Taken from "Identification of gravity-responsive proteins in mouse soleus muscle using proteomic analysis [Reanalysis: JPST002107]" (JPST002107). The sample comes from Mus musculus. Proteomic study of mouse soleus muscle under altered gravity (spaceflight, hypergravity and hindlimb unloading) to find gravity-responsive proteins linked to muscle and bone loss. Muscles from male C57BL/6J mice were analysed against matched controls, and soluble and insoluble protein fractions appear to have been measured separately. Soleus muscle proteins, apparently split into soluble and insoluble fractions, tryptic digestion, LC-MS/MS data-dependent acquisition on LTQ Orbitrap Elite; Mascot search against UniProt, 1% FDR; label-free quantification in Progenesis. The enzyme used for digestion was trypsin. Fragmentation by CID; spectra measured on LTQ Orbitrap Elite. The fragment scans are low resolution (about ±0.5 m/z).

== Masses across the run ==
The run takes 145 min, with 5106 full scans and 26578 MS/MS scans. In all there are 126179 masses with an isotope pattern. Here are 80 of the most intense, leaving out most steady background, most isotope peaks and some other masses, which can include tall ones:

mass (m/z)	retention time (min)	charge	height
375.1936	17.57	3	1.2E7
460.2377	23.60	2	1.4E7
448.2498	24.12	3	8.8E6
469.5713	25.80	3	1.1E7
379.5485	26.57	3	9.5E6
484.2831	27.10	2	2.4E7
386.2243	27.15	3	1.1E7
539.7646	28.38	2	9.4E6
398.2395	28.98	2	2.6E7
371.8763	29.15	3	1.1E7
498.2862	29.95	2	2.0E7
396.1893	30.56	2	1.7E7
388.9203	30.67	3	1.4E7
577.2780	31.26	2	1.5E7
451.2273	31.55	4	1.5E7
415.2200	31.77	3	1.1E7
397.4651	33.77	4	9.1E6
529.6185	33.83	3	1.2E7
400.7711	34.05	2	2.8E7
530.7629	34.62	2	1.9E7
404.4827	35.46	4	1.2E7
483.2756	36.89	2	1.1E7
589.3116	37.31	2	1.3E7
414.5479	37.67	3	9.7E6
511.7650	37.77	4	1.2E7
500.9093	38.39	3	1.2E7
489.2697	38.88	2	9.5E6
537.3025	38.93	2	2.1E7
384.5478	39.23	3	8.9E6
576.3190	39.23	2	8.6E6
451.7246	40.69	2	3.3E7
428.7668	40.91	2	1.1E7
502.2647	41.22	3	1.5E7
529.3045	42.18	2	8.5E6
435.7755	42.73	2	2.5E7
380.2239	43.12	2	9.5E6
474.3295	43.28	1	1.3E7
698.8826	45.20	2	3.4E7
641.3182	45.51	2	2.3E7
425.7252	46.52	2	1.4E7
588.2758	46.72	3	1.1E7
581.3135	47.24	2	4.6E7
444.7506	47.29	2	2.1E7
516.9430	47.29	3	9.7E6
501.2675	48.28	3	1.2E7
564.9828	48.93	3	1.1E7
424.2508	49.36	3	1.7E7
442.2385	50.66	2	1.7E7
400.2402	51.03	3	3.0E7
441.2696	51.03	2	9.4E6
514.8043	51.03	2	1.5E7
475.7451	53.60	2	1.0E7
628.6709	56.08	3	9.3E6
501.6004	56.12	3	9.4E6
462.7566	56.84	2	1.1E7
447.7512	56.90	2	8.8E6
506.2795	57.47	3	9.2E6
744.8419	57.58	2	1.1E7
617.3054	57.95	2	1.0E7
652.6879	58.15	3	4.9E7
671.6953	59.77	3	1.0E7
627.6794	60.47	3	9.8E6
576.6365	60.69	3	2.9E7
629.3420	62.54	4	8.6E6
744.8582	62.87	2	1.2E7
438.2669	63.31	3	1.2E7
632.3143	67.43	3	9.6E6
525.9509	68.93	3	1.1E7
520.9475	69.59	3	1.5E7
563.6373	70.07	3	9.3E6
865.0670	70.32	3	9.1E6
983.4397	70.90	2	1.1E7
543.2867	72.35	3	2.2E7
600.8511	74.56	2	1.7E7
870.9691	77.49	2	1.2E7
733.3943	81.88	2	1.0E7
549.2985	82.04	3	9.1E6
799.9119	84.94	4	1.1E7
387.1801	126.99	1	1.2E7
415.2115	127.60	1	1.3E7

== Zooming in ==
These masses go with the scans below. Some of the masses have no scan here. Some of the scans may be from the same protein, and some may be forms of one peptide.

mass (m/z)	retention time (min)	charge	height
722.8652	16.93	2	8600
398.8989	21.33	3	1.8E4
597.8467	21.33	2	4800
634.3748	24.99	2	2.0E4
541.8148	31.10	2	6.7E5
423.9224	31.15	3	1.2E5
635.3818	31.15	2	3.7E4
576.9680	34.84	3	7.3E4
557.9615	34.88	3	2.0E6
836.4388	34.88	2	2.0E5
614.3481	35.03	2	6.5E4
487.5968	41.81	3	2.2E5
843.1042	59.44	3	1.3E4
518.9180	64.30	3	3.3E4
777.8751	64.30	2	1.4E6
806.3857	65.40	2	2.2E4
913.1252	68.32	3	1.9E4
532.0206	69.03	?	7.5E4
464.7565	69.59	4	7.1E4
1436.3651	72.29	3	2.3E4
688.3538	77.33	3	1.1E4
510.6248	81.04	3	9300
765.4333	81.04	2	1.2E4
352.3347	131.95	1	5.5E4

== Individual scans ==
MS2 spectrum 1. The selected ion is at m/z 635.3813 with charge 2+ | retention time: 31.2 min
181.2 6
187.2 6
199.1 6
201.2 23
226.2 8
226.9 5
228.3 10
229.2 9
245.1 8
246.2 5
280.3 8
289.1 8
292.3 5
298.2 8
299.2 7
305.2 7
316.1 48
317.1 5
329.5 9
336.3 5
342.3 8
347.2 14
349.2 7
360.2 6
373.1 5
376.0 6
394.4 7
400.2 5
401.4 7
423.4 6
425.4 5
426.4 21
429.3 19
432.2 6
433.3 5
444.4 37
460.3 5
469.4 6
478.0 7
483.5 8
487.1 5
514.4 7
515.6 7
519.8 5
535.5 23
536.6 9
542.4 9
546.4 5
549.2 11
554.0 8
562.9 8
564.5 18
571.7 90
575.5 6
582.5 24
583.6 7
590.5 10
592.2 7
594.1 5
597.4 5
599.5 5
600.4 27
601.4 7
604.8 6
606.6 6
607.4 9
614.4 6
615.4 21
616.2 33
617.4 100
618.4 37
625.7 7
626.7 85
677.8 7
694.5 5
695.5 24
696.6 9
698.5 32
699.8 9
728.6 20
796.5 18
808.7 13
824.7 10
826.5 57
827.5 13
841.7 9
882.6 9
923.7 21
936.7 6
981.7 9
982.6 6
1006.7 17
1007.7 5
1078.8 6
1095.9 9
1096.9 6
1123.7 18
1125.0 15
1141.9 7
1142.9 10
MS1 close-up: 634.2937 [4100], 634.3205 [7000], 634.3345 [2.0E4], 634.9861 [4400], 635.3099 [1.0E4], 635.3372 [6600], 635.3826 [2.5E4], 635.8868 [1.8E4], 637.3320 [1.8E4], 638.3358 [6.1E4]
Peak identities: 201.2 (b2) | 228.3 (y2-H2O) | 298.2 (b3-H2O) | 316.1 (b3) | 347.2 (y3) | 401.4 (a4) | 426.4 (y4-H2O) | 429.3 (b4) | 444.4 (y4) | 514.4 (a5) | 535.5 (y9^2) | 542.4 (b5) | 626.7 (precursor-H2O^2) | 698.5 (b6) | 728.6 (y6) | 808.7 (b7-H2O) | 824.7 (y7-NH3) | 826.5 (b7) | 827.5 (b7 13C) | 841.7 (y7) | 923.7 (b8) | 936.7 (y8-H2O) | 1006.7 (b9-H2O) | 1123.7 (b10)
Call: AEDLLRKPTVK, secure, 99%
From: Myosin-binding protein C, slow-type (Mybpc1, A0A571BEN1)

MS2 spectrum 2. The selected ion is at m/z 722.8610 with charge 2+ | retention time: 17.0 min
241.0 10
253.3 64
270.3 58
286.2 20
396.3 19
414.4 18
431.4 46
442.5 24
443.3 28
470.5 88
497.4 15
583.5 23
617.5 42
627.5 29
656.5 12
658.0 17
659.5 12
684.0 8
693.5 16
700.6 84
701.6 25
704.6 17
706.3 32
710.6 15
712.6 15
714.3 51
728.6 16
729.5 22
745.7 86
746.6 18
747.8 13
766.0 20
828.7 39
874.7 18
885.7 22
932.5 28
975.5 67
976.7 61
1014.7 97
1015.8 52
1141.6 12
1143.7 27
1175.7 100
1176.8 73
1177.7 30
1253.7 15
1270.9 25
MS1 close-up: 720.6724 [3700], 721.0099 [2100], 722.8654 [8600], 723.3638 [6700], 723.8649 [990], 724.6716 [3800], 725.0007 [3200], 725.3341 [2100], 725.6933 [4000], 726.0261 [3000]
Peak identities: 253.3 (b2-NH3) | 270.3 (b2) | 414.4 (y3-NH3) | 431.4 (y3) | 442.5 (a4) | 470.5 (b4) | 617.5 (y5) | 700.6 (b6) | 701.6 (b6 13C) | 714.3 (precursor-H2O^2) | 728.6 (y6-NH3) | 745.7 (y6) | 746.6 (y6 13C) | 828.7 (b7) | 874.7 (y7) | 885.7 (b8) | 975.5 (y8) | 1014.7 (b9) | 1015.8 (b9 13C) | 1175.7 (y10) | 1176.8 (y10 13C) | 1253.7 (b11-NH3) | 1270.9 (b11)
Call: LRAETEQGEQQR, secure, 99%
From: Plectin (Plec, Q9QXS1)

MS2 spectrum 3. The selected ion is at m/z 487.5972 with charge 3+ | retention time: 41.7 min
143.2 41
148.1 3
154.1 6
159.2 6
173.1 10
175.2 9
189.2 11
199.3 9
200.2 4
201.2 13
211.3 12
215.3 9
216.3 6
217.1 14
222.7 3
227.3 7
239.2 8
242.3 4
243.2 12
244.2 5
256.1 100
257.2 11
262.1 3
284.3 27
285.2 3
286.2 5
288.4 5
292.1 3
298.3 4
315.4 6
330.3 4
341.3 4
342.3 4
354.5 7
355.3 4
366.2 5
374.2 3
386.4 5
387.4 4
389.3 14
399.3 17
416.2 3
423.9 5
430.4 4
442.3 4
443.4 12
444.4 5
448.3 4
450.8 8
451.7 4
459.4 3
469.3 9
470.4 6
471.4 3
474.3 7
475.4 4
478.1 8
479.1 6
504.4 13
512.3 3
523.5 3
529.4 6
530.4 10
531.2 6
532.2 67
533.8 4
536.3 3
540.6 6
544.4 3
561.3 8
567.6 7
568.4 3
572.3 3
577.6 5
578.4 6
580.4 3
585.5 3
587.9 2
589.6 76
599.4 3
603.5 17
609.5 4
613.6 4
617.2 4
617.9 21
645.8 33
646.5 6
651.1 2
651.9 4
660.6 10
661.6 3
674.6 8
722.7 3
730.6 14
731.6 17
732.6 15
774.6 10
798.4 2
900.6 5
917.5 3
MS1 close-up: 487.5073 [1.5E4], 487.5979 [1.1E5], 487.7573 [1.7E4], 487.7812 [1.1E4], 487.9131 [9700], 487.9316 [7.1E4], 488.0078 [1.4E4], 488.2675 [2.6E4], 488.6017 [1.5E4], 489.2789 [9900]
Peak identities: 143.2 (a1) | 243.2 (y3-H2O) | 256.1 (a2) | 284.3 (b2) | 389.3 (y4) | 399.3 (b3) | 504.4 (y5) | 532.2 (y10^2) | 589.6 (y11^2) | 603.5 (y6) | 645.8 (y12^2) | 730.6 (b6) | 731.6 (y7)
Call: (cam)-ILDPAYQVDKGGK, favoured, 70%
From: Myosin-binding protein C, slow-type (Mybpc1, A0A571BEN1), if the peptide is right

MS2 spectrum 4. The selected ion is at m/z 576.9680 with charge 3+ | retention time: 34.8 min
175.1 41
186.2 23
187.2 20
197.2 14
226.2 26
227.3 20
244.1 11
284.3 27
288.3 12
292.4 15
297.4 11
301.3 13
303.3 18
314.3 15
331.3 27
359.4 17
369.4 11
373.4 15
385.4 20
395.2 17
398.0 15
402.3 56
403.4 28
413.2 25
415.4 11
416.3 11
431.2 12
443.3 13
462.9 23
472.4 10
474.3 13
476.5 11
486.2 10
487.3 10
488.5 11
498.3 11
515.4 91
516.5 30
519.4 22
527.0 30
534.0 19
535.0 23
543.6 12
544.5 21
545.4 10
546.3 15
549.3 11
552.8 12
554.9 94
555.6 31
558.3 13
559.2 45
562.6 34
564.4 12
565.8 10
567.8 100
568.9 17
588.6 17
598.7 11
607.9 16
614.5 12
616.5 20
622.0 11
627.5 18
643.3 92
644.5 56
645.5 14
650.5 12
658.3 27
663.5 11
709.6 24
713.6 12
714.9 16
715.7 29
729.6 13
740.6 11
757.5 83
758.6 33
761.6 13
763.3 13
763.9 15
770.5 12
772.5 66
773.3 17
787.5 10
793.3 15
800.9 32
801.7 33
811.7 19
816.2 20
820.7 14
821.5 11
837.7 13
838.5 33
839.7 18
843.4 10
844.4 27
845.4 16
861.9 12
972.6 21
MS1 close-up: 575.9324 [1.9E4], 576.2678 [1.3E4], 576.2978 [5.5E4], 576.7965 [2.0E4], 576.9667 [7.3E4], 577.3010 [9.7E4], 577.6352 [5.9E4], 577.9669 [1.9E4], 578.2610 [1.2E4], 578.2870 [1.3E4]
Peak identities: 175.1 (y1) | 186.2 (b1) | 288.3 (y2) | 301.3 (b2) | 402.3 (y3) | 443.3 (y7^2 or b11^3) | 487.3 (b4) | 515.4 (y4) | 516.5 (y4 13C) | 607.9 (b10^2) | 622.0 (y10^2) | 643.3 (y5) | 714.9 (y12^2) | 757.5 (y6) | 758.6 (y6 13C) | 772.5 (y13^2) | 844.4 (b7) | 845.4 (b7 13C) | 972.6 (b8)
Call: (cam)-KDGEEIDKNQINIR, uncertain, 40%; alternatively K(cam)DGEEIDKNQINIR, outside chance, 25%
The fragments leave the site open.
From: Myosin-binding protein C, slow-type (Mybpc1, A0A571BEN1), if the peptide is right

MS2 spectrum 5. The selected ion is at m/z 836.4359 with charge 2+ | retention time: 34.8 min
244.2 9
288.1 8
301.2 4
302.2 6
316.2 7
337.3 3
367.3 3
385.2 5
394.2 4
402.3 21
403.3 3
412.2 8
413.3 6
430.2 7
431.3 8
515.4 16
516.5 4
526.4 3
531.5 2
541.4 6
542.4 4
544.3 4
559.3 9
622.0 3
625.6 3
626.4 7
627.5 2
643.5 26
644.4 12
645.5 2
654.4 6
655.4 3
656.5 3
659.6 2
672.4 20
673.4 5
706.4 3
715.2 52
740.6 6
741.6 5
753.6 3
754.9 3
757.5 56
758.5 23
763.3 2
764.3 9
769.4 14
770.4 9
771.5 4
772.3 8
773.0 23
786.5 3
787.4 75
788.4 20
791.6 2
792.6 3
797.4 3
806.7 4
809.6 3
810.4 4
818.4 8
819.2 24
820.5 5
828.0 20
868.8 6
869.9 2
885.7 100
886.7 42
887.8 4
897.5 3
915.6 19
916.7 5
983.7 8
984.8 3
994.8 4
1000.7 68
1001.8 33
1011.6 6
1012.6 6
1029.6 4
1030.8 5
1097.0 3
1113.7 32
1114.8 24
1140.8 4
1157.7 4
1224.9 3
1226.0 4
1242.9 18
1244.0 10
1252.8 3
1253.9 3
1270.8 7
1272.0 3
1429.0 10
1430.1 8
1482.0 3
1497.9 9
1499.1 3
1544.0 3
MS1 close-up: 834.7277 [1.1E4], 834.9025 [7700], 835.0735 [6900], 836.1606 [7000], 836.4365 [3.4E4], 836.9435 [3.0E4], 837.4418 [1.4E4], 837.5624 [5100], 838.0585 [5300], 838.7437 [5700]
Peak identities: 244.2 (b2) | 288.1 (y2) | 301.2 (b3) | 402.3 (y3 or a4) | 412.2 (b4-H2O) | 430.2 (b4) | 515.4 (y4) | 516.5 (y4 13C) | 541.4 (b5-H2O) | 559.3 (b5) | 622.0 (y10^2) | 643.5 (y5) | 654.4 (b6-H2O) | 672.4 (b6) | 673.4 (b6 13C) | 715.2 (y12^2) | 757.5 (y6) | 758.5 (y6 13C) | 769.4 (b7-H2O) | 787.4 (b7) | 788.4 (b7 13C) | 885.7 (y7) | 886.7 (y7 13C) | 897.5 (b8-H2O) | 915.6 (b8) | 916.7 (b8 13C) | 983.7 (y8-NH3) | 984.8 (y8-NH3 13C) | 1000.7 (y8) | 1001.8 (y8 13C) | 1011.6 (b9-H2O) | 1012.6 (b9-NH3) | 1029.6 (b9) | 1113.7 (y9) | 1114.8 (y9 13C) | 1157.7 (b10) | 1242.9 (y10) | 1244.0 (y10 13C) | 1252.8 (b11-H2O) | 1253.9 (b11-H2O 13C) | 1270.8 (b11) | 1272.0 (b11 13C) | 1429.0 (y12) | 1430.1 (y12 13C) | 1497.9 (b13)
Call: KDGEEIDKNQINIR, secure, 99%
From: Myosin-binding protein C, slow-type (Mybpc1, A0A571BEN1)

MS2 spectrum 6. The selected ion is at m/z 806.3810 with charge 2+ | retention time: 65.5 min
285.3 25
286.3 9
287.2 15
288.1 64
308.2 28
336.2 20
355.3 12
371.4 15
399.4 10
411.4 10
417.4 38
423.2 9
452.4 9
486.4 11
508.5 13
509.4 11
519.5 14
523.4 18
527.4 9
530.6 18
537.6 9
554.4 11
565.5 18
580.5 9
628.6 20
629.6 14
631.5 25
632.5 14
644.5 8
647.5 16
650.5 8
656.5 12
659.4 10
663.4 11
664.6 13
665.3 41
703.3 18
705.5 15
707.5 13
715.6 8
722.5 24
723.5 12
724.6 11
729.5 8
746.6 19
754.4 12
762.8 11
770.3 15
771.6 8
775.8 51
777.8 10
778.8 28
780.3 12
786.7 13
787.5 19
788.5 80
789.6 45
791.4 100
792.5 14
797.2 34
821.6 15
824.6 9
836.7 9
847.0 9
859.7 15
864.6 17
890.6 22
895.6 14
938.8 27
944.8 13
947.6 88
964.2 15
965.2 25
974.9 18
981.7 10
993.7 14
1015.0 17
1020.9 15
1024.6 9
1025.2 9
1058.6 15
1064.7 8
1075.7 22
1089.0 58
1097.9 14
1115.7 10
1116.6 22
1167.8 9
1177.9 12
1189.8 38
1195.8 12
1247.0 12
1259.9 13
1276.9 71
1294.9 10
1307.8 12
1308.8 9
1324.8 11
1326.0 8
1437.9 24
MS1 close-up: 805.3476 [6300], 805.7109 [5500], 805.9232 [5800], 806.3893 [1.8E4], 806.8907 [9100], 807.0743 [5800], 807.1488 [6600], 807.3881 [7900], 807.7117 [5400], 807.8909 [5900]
Peak identities: 288.1 (y2) | 308.2 (a2) | 336.2 (b2) | 417.4 (y3) | 423.2 (b3) | 519.5 (b4-H2O) | 530.6 (y4) | 631.5 (y5) | 647.5 (b5-H2O) | 665.3 (b5) | 722.5 (b6) | 723.5 (b6 13C) | 791.4 (y6) | 792.5 (y6 13C) | 797.2 (precursor-H2O^2) | 821.6 (b7) | 890.6 (y7) | 947.6 (y8) | 1064.7 (b9-H2O) | 1075.7 (y9) | 1189.8 (y10) | 1195.8 (b10) | 1276.9 (y11) | 1307.8 (b11-NH3) | 1308.8 (b11-NH3 13C) | 1324.8 (b11) | 1437.9 (b12)
Call: (cam)-MFSNQGVC(cam)TLEIR, outside chance, 35%
From: Myosin-binding protein C, slow-type (Mybpc1, A0A571BEN1), if the peptide is right

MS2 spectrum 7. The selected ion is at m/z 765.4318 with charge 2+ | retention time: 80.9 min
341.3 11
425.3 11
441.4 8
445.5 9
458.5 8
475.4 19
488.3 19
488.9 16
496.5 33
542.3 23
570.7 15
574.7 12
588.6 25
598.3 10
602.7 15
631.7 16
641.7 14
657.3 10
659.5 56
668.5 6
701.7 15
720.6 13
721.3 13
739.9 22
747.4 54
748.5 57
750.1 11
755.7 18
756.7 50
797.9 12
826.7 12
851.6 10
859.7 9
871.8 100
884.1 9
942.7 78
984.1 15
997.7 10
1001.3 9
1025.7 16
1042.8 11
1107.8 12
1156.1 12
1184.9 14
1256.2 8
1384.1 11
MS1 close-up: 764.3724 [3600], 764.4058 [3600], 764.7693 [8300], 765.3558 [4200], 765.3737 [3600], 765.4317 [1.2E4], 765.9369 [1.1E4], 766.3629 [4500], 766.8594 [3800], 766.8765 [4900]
Peak identities: 475.4 (b4) | 488.3 (y4) | 570.7 (b5-H2O) | 588.6 (b5) | 641.7 (y5-H2O or b6-H2O) | 659.5 (y5 or b6) | 871.8 (y7) | 942.7 (y8) | 1025.7 (b9-NH3) | 1042.8 (b9) | 1184.9 (y10) | 1384.1 (b12)
Call: FVVELADPK(carb)LEVK, probable, 90%
From: Myosin-binding protein C, slow-type (Mybpc1, A0A571BEN1)

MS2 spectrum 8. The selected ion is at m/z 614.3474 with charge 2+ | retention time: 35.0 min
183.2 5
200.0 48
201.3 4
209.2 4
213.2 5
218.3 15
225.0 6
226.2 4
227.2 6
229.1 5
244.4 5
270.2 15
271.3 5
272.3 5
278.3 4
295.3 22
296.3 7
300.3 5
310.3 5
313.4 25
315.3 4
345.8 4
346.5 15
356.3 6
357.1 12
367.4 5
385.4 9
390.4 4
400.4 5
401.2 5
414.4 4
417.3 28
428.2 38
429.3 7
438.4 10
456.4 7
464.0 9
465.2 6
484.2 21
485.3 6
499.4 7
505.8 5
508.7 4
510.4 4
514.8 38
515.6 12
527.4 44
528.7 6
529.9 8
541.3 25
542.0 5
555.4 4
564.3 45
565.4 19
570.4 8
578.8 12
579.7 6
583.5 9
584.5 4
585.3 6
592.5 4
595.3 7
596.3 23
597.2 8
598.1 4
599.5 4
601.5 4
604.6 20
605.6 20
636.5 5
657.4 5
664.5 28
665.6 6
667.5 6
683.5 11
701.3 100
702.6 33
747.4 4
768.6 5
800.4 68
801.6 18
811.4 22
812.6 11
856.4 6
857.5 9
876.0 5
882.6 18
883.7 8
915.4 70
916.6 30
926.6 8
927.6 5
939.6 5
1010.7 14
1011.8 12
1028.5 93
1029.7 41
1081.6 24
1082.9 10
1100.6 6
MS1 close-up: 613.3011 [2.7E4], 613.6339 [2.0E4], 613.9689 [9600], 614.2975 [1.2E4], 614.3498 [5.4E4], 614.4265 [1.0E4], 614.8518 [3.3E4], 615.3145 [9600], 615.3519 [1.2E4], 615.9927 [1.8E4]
Peak identities: 183.2 (b2-NH3) | 200.0 (b2) | 218.3 (y2) | 295.3 (b3-H2O) | 417.3 (y5) | 428.2 (b4) | 429.3 (b4 13C) | 499.4 (a5) | 514.8 (y10^2) | 527.4 (b5) | 541.3 (b11^2) | 564.3 (y6) | 565.4 (y6 13C) | 578.8 (y11^2) | 664.5 (b6) | 665.6 (b6 13C) | 701.3 (y7) | 800.4 (y8) | 811.4 (b7) | 812.6 (b7 13C) | 882.6 (b8) | 883.7 (b8 13C) | 915.4 (y9) | 916.6 (y9 13C) | 939.6 (b9) | 1028.5 (y10) | 1029.7 (y10 13C) | 1081.6 (b11)
Call: AKLDVHFAGAAK, secure, 99%
From: Filamin-C (Flnc, Q8VHX6)

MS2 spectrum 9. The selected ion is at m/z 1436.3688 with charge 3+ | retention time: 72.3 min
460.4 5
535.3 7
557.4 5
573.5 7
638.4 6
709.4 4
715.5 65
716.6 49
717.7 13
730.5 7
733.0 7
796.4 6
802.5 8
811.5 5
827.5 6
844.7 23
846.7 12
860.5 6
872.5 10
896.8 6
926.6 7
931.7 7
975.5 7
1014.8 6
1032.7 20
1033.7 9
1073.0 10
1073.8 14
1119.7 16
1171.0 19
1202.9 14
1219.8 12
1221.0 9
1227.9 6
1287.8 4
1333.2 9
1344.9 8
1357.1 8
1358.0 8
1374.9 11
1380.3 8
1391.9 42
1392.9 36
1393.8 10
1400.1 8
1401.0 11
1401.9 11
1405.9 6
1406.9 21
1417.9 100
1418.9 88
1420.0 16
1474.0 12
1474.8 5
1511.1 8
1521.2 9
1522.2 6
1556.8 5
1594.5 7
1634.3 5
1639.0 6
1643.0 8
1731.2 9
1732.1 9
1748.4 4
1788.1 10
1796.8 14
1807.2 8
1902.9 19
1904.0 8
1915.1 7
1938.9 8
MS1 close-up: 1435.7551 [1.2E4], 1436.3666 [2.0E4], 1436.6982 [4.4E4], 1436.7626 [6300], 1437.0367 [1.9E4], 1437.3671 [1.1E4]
Peak identities: 460.4 (b4) | 715.5 (b6-H2O) | 802.5 (y22^3) | 844.7 (y8) | 846.7 (b7) | 926.6 (y25^3) | 1014.8 (b9-H2O) | 1032.7 (b9) | 1033.7 (b9 13C) | 1073.0 (y10) | 1119.7 (b10) | 1202.9 (y22^2 or y11-NH3) | 1219.8 (y11) | 1221.0 (y11 13C) | 1287.8 (b12) | 1333.2 (y12) | 1344.9 (b13) | 1401.9 (b14) | 1521.2 (y14) | 1522.2 (y14 13C) | 1594.5 (y30^2) | 1731.2 (y33^2) | 1902.9 (b18) | 1904.0 (b18 13C) | 1915.1 (y36-H2O^2)
Call: KDSEWSLGESPAGGEEQDKQNANSQLSTLFVEKPQTGSVK with an M+1 precursor, favoured, 80%
From: a variant or close relative of Myosin-binding protein C, slow-type (Mybpc1, A0A571BEN1), if the peptide is right

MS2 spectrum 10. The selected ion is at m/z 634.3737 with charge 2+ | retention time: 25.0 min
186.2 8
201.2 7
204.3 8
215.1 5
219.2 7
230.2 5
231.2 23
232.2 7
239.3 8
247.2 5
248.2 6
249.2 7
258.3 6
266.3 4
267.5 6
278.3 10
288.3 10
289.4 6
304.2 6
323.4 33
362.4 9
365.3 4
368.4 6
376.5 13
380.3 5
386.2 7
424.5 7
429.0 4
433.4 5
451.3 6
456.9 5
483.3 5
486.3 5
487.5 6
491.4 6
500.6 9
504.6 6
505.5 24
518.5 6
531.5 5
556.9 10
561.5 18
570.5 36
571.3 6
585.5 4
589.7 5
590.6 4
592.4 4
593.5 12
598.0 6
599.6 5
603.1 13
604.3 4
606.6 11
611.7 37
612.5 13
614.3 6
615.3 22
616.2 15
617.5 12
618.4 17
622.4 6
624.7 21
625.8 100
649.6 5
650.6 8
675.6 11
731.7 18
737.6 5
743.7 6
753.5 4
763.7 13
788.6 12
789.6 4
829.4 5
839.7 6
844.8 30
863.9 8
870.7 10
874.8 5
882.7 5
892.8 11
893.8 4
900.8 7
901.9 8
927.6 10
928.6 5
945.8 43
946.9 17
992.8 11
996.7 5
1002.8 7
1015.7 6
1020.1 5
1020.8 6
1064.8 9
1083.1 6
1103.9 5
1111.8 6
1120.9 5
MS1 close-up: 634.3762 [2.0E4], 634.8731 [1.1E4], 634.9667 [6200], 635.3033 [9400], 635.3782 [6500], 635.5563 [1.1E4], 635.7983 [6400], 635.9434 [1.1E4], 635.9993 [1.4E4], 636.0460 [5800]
Peak identities: 323.4 (b2) | 376.5 (y4) | 424.5 (b3) | 487.5 (y5-H2O) | 505.5 (y5) | 570.5 (y10^2) | 618.4 (y6) | 625.8 (precursor-H2O^2) | 650.6 (b5) | 731.7 (y7) | 763.7 (b6) | 844.8 (y8) | 874.8 (b7-H2O) | 892.8 (b7) | 893.8 (b7 13C) | 945.8 (y9) | 946.9 (y9 13C) | 992.8 (a9) | 1002.8 (b9-H2O) | 1020.8 (b9) | 1103.9 (b10-H2O)
Call: KH(cam)TLIIEGATK, favoured, 65%; alternatively K(cam)HTLIIEGATK, outside chance, 15%; alternatively (cam)-KHTLIIEGATK, outside chance, 10%
The fragments leave the site open.
From: Myosin-binding protein C, slow-type (Mybpc1, A0A571BEN1)

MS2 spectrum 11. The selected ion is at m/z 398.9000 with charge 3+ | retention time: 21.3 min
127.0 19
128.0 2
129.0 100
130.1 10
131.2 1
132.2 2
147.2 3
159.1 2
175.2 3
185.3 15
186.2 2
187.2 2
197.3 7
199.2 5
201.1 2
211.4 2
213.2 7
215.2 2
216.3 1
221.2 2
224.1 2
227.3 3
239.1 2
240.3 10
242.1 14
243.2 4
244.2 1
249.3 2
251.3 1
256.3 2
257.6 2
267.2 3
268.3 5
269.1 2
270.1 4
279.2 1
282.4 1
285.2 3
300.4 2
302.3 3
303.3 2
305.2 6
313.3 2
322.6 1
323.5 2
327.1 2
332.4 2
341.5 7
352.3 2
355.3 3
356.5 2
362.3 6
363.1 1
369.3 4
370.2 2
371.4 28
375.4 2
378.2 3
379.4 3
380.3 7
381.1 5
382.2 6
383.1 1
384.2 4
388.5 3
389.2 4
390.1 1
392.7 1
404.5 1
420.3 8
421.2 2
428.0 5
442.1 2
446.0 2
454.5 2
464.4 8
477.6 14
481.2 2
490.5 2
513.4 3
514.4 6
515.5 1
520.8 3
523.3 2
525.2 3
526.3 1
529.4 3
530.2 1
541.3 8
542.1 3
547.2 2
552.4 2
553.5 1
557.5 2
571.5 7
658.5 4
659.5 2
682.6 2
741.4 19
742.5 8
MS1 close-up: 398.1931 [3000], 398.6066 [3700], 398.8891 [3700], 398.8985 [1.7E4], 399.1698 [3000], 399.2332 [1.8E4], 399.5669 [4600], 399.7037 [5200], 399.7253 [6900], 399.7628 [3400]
Peak identities: 129.0 (y1-H2O) | 147.2 (y1) | 242.1 (b2) | 305.2 (y3) | 371.4 (y7^2) | 420.3 (y4) | 421.2 (y4 13C) | 477.6 (y9^2) | 541.3 (y10^2) | 741.4 (y7) | 742.5 (y7 13C)
Call: IKVLPSHDASK, secure, 99%
From: Filamin-C (Flnc, Q8VHX6)

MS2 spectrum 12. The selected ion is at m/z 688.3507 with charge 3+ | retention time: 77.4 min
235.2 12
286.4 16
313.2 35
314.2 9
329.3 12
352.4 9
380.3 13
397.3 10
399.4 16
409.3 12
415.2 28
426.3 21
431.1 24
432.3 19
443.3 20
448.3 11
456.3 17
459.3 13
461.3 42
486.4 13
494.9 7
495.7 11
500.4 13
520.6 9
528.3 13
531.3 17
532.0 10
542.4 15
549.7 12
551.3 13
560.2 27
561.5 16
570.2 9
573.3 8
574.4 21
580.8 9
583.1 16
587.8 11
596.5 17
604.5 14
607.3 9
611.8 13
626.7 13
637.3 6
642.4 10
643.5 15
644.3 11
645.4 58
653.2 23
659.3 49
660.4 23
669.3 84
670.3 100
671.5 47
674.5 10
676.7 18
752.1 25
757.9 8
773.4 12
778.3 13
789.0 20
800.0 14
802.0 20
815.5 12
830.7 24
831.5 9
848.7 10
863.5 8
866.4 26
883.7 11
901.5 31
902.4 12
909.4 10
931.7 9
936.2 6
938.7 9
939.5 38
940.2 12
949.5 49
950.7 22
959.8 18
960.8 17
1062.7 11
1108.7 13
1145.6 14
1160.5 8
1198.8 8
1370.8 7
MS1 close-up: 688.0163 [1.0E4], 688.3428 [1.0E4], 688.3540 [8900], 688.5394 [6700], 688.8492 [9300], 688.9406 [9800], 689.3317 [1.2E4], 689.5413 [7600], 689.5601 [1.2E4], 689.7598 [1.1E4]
Peak identities: 461.3 (b4) | 551.3 (y11^2) | 560.2 (b5 or y5) | 573.3 (b11^2) | 645.4 (y13^2) | 659.3 (b13^2 or y19^3) | 674.5 (y6) | 752.1 (y15^2 or b15^2) | 773.4 (b7) | 866.4 (y17^2) | 939.5 (y18^2) | 1145.6 (b11)
Call: SPFEVNVGMALGDANKVSAR with an M+1 precursor, probable, 85%; alternatively SPFEVNVGMALGDAN(deam)KVSAR, outside chance, 10%
The extra dalton could be deamidation or an isotope peak.
From: Filamin-C (Flnc, Q8VHX6)

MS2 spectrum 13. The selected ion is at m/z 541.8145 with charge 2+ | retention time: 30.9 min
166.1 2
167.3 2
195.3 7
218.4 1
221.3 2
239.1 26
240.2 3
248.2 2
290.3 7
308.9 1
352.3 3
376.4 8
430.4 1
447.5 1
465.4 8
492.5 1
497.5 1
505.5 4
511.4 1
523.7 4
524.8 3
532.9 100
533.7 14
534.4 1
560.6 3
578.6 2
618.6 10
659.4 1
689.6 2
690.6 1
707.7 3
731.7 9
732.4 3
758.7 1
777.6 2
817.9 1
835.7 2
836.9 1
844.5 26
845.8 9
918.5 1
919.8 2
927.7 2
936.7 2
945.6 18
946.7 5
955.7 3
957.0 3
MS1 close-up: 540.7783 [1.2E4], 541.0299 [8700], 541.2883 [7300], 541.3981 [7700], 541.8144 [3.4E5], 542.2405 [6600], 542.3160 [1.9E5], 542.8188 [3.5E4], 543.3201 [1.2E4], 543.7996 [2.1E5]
Peak identities: 239.1 (b2) | 248.2 (y2) | 352.3 (b3) | 376.4 (y4) | 465.4 (b4) | 505.5 (y5) | 532.9 (precursor-H2O^2) | 560.6 (b5-H2O) | 578.6 (b5) | 618.6 (y6) | 689.6 (b6-H2O) | 707.7 (b6) | 731.7 (y7) | 844.5 (y8) | 945.6 (y9) | 946.7 (y9 13C)
Call: HTLIIEGATK, secure, 99%
From: Myosin-binding protein C, slow-type (Mybpc1, A0A571BEN1)

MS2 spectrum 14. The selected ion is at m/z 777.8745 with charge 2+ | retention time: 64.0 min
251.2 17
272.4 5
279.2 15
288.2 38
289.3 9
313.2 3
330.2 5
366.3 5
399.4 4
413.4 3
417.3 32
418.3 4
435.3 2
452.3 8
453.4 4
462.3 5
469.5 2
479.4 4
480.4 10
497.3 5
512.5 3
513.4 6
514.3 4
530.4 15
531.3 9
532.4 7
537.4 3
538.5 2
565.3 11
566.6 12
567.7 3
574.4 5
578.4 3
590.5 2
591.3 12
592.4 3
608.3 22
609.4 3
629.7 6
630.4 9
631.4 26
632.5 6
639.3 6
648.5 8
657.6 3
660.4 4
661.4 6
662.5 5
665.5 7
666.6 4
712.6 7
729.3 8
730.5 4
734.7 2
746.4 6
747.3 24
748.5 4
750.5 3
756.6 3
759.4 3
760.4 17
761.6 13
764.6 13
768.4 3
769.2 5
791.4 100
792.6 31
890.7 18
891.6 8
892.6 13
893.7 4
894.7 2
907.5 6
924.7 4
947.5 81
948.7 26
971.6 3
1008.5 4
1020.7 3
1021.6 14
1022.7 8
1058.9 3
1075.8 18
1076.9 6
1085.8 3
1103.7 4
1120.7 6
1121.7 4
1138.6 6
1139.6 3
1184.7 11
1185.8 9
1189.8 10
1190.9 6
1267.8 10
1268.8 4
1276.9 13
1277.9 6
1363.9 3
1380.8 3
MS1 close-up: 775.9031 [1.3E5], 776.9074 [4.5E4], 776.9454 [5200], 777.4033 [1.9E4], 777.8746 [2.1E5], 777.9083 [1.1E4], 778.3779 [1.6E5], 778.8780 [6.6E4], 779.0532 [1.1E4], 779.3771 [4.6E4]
Peak identities: 251.2 (a2) | 279.2 (b2) | 288.2 (y2) | 366.3 (b3) | 417.3 (y3) | 418.3 (y3 13C) | 452.3 (a4) | 462.3 (b4-H2O) | 480.4 (b4) | 530.4 (y4) | 591.3 (b5-NH3) | 592.4 (b5-NH3 13C) | 608.3 (b5) | 609.4 (b5 13C) | 631.4 (y5) | 632.5 (y5 13C) | 665.5 (b6) | 666.6 (b6 13C) | 746.4 (b7-H2O) | 747.3 (b7-NH3) | 748.5 (b7-NH3 13C) | 791.4 (y6) | 792.6 (y6 13C) | 890.7 (y7) | 891.6 (y7 13C) | 907.5 (b8-NH3) | 947.5 (y8) | 948.7 (y8 13C) | 1008.5 (b9-NH3) | 1075.8 (y9) | 1076.9 (y9 13C) | 1138.6 (b10) | 1139.6 (b10 13C) | 1189.8 (y10) | 1190.9 (y10 13C)
Call: MFSNQGVC(cam)TLEIR, secure, 99%
From: Myosin-binding protein C, slow-type (Mybpc1, A0A571BEN1)

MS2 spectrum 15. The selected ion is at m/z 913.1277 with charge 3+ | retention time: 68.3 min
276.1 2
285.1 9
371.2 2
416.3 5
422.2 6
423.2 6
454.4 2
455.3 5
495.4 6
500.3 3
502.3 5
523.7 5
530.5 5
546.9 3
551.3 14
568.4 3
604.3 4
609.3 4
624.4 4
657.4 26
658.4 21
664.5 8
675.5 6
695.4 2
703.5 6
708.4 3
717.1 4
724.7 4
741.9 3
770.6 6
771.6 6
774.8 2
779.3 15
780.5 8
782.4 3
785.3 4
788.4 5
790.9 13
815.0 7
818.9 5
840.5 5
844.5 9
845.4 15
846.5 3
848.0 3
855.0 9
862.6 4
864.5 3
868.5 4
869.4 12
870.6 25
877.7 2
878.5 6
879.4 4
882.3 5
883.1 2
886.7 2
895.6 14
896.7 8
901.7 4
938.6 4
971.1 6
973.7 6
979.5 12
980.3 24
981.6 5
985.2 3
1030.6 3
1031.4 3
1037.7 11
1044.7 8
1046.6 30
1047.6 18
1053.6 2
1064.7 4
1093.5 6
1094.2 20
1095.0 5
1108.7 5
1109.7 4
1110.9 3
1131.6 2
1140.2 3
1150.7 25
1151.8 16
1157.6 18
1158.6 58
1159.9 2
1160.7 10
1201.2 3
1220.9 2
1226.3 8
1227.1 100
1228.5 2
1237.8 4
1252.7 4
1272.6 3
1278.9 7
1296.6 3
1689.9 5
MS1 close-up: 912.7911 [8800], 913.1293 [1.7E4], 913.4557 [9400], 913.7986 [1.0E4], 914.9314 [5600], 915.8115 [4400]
Peak identities: 285.1 (b2) | 371.2 (a3) | 779.3 (y7) | 780.5 (y7 13C) | 870.6 (b15^2) | 979.5 (b17^2 or y9-H2O) | 1150.7 (b21^2) | 1158.6 (b10) | 1160.7 (y21-H2O^2 or y10)
Call: FHNFFPIAALFASIYSMTAVAFDR with an M+1 precursor, uncertain, 50%; alternatively FHN(deam)FFPIAALFASIYSMTAVAFDR, outside chance, 35%
The extra dalton could be deamidation or an isotope peak.
From: Substance-P receptor (Tacr1, P30548)

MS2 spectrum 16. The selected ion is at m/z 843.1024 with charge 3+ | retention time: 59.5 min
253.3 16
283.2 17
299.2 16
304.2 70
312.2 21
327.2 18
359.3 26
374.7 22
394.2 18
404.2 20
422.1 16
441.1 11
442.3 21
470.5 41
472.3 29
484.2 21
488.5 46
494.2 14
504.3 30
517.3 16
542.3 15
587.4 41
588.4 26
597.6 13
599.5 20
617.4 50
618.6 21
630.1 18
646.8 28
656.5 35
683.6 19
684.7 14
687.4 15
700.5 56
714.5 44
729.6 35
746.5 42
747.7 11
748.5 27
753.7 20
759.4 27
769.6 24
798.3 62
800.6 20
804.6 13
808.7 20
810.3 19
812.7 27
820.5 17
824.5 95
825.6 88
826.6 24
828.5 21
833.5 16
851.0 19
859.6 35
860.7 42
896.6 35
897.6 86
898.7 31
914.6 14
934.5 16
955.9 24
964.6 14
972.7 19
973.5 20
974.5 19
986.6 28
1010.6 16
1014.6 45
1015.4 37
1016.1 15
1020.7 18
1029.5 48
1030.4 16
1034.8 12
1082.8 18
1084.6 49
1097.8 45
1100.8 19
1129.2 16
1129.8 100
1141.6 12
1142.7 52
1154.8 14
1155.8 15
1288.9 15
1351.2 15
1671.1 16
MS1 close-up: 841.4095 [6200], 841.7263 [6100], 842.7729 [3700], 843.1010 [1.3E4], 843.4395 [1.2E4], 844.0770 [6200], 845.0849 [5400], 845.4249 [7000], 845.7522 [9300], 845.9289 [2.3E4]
Peak identities: 359.3 (y3) | 470.5 (b4) | 488.5 (y4) | 599.5 (y5-H2O) | 617.4 (y5) | 618.6 (y5 13C) | 700.5 (b6) | 714.5 (b12^2) | 746.5 (y6) | 747.7 (y6 13C) | 753.7 (y19^3) | 769.6 (b13-H2O^2) | 800.6 (a7) | 828.5 (b7) | 859.6 (y7) | 914.6 (y15^2) | 972.7 (y8) | 986.6 (a9) | 1014.6 (b9) | 1020.7 (b17^2 or y17-H2O^2) | 1029.5 (y17^2) | 1100.8 (y9) | 1129.8 (y19^2) | 1141.6 (b19^2) | 1142.7 (b10)
Call: LRAETEQGEQQ(deam)RQLLEEELAR, outside chance, 35%; alternatively LRAETEQGEQ(deam)QRQLLEEELAR, outside chance, 25%; alternatively LRAETEQGEQQR(cit)QLLEEELAR, outside chance, 25%; alternatively LRAETEQ(deam)GEQQRQLLEEELAR, outside chance, 10%
The fragments leave the site open.
From: Plectin (Plec, Q9QXS1)

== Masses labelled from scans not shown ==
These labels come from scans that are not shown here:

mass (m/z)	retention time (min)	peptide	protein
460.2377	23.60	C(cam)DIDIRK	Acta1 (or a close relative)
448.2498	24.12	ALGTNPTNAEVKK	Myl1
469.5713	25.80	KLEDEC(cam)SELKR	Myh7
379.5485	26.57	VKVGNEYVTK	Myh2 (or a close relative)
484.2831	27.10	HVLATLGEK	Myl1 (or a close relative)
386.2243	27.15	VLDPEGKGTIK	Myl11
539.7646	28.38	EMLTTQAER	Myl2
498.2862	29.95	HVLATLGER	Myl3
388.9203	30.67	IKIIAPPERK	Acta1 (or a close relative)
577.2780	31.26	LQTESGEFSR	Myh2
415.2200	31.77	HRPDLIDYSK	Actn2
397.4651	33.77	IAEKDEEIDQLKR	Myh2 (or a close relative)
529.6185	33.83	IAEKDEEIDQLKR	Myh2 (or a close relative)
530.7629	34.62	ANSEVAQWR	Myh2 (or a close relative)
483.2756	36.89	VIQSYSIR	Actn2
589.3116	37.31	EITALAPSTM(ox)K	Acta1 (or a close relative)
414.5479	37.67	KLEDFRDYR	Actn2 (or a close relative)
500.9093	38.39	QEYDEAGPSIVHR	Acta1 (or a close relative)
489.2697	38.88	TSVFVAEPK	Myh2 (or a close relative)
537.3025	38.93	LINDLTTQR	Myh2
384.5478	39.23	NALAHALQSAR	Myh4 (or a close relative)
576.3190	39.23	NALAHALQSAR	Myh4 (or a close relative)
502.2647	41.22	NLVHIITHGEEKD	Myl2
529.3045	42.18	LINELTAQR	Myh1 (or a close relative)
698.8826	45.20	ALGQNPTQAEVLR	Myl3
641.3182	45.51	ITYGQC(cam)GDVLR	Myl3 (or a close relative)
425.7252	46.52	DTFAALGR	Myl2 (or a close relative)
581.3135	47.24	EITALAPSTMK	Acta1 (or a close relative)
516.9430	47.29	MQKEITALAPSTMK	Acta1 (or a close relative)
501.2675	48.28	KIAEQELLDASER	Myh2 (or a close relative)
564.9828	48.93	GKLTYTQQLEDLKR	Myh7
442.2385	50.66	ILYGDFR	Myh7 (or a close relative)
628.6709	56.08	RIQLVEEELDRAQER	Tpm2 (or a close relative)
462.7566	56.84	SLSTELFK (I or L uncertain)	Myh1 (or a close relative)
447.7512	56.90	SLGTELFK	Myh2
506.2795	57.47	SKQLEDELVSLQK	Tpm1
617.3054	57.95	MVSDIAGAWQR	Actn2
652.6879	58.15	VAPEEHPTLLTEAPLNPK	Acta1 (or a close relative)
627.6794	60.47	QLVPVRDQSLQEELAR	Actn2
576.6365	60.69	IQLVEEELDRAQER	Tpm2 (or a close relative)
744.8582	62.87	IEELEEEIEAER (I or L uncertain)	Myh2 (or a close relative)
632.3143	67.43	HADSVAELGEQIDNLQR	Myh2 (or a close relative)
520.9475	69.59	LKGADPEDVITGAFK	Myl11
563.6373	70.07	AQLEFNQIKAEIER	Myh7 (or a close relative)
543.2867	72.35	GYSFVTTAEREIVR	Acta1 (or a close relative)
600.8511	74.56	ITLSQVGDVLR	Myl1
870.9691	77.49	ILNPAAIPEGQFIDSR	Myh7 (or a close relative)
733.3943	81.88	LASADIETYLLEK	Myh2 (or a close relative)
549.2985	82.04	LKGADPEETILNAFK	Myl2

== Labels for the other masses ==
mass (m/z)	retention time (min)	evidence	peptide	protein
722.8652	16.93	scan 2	LRAETEQGEQQR	Plec
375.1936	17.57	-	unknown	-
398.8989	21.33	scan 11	IKVLPSHDASK	Flnc
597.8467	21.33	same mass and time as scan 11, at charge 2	IKVLPSHDASK	Flnc
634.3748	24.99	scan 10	KH(cam)TLIIEGATK (site uncertain)	Mybpc1
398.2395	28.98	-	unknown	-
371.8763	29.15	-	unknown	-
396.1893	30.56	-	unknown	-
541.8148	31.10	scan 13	HTLIIEGATK	Mybpc1
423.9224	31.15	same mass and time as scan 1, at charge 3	AEDLLRKPTVK	Mybpc1
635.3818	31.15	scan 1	AEDLLRKPTVK	Mybpc1
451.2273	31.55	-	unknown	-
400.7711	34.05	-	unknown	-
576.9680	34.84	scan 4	(cam)-KDGEEIDKNQINIR (only a guess)	Mybpc1, if the peptide is right
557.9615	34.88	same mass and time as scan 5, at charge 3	KDGEEIDKNQINIR	Mybpc1
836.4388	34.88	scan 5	KDGEEIDKNQINIR	Mybpc1
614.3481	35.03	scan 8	AKLDVHFAGAAK	Flnc
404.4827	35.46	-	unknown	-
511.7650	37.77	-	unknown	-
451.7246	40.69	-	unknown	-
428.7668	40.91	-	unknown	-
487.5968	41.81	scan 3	(cam)-ILDPAYQVDKGGK (uncertain)	Mybpc1, if the peptide is right
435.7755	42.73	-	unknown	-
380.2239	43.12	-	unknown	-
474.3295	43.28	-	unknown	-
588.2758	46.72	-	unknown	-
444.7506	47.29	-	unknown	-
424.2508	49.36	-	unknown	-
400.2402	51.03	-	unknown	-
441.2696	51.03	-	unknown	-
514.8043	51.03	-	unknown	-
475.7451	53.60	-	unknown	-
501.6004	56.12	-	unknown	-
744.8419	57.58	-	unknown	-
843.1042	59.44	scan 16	LRAETEQGEQQ(deam)RQLLEEELAR (site uncertain)	Plec
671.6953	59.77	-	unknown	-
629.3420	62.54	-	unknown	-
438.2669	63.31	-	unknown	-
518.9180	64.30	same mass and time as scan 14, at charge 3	MFSNQGVC(cam)TLEIR	Mybpc1
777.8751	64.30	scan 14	MFSNQGVC(cam)TLEIR	Mybpc1
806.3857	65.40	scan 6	(cam)-MFSNQGVC(cam)TLEIR (only a guess)	Mybpc1, if the peptide is right
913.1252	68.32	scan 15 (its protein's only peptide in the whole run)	FHNFFPIAALFASIYSMTAVAFDR with an M+1 precursor (uncertain)	Tacr1 (rests on one peptide)
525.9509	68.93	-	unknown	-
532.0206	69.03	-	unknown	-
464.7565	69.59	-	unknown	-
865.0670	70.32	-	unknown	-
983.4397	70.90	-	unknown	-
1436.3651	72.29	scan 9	KDSEWSLGESPAGGEEQDKQNANSQLSTLFVEKPQTGSVK with an M+1 precursor (uncertain)	a variant or close relative of Mybpc1, if the peptide is right
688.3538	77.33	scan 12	SPFEVNVGMALGDANKVSAR with an M+1 precursor	Flnc
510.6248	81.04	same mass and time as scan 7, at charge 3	FVVELADPK(carb)LEVK	Mybpc1
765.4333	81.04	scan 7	FVVELADPK(carb)LEVK	Mybpc1
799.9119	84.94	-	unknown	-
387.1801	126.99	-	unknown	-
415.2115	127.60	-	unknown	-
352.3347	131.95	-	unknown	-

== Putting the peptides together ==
- Scans 1, 5, 7, 10, 13 and 14: 6 peptides of Myosin-binding protein C, slow-type (Mybpc1, A0A571BEN1). These scans cover residues 70-80, 259-271, 384-394, 844-857 and 1064-1076 of its 1139 residues. Scans 3, 4, 6 and 9 may belong here too.
- Scans 2 and 16: 2 peptides of Plectin (Plec, Q9QXS1). These scans cover residues 1863-1883 of its 4691 residues.
- Scans 8, 11 and 12: 3 peptides of Filamin-C (Flnc, Q8VHX6). These scans cover residues 363-382, 901-912 and 1532-1542 of its 2726 residues.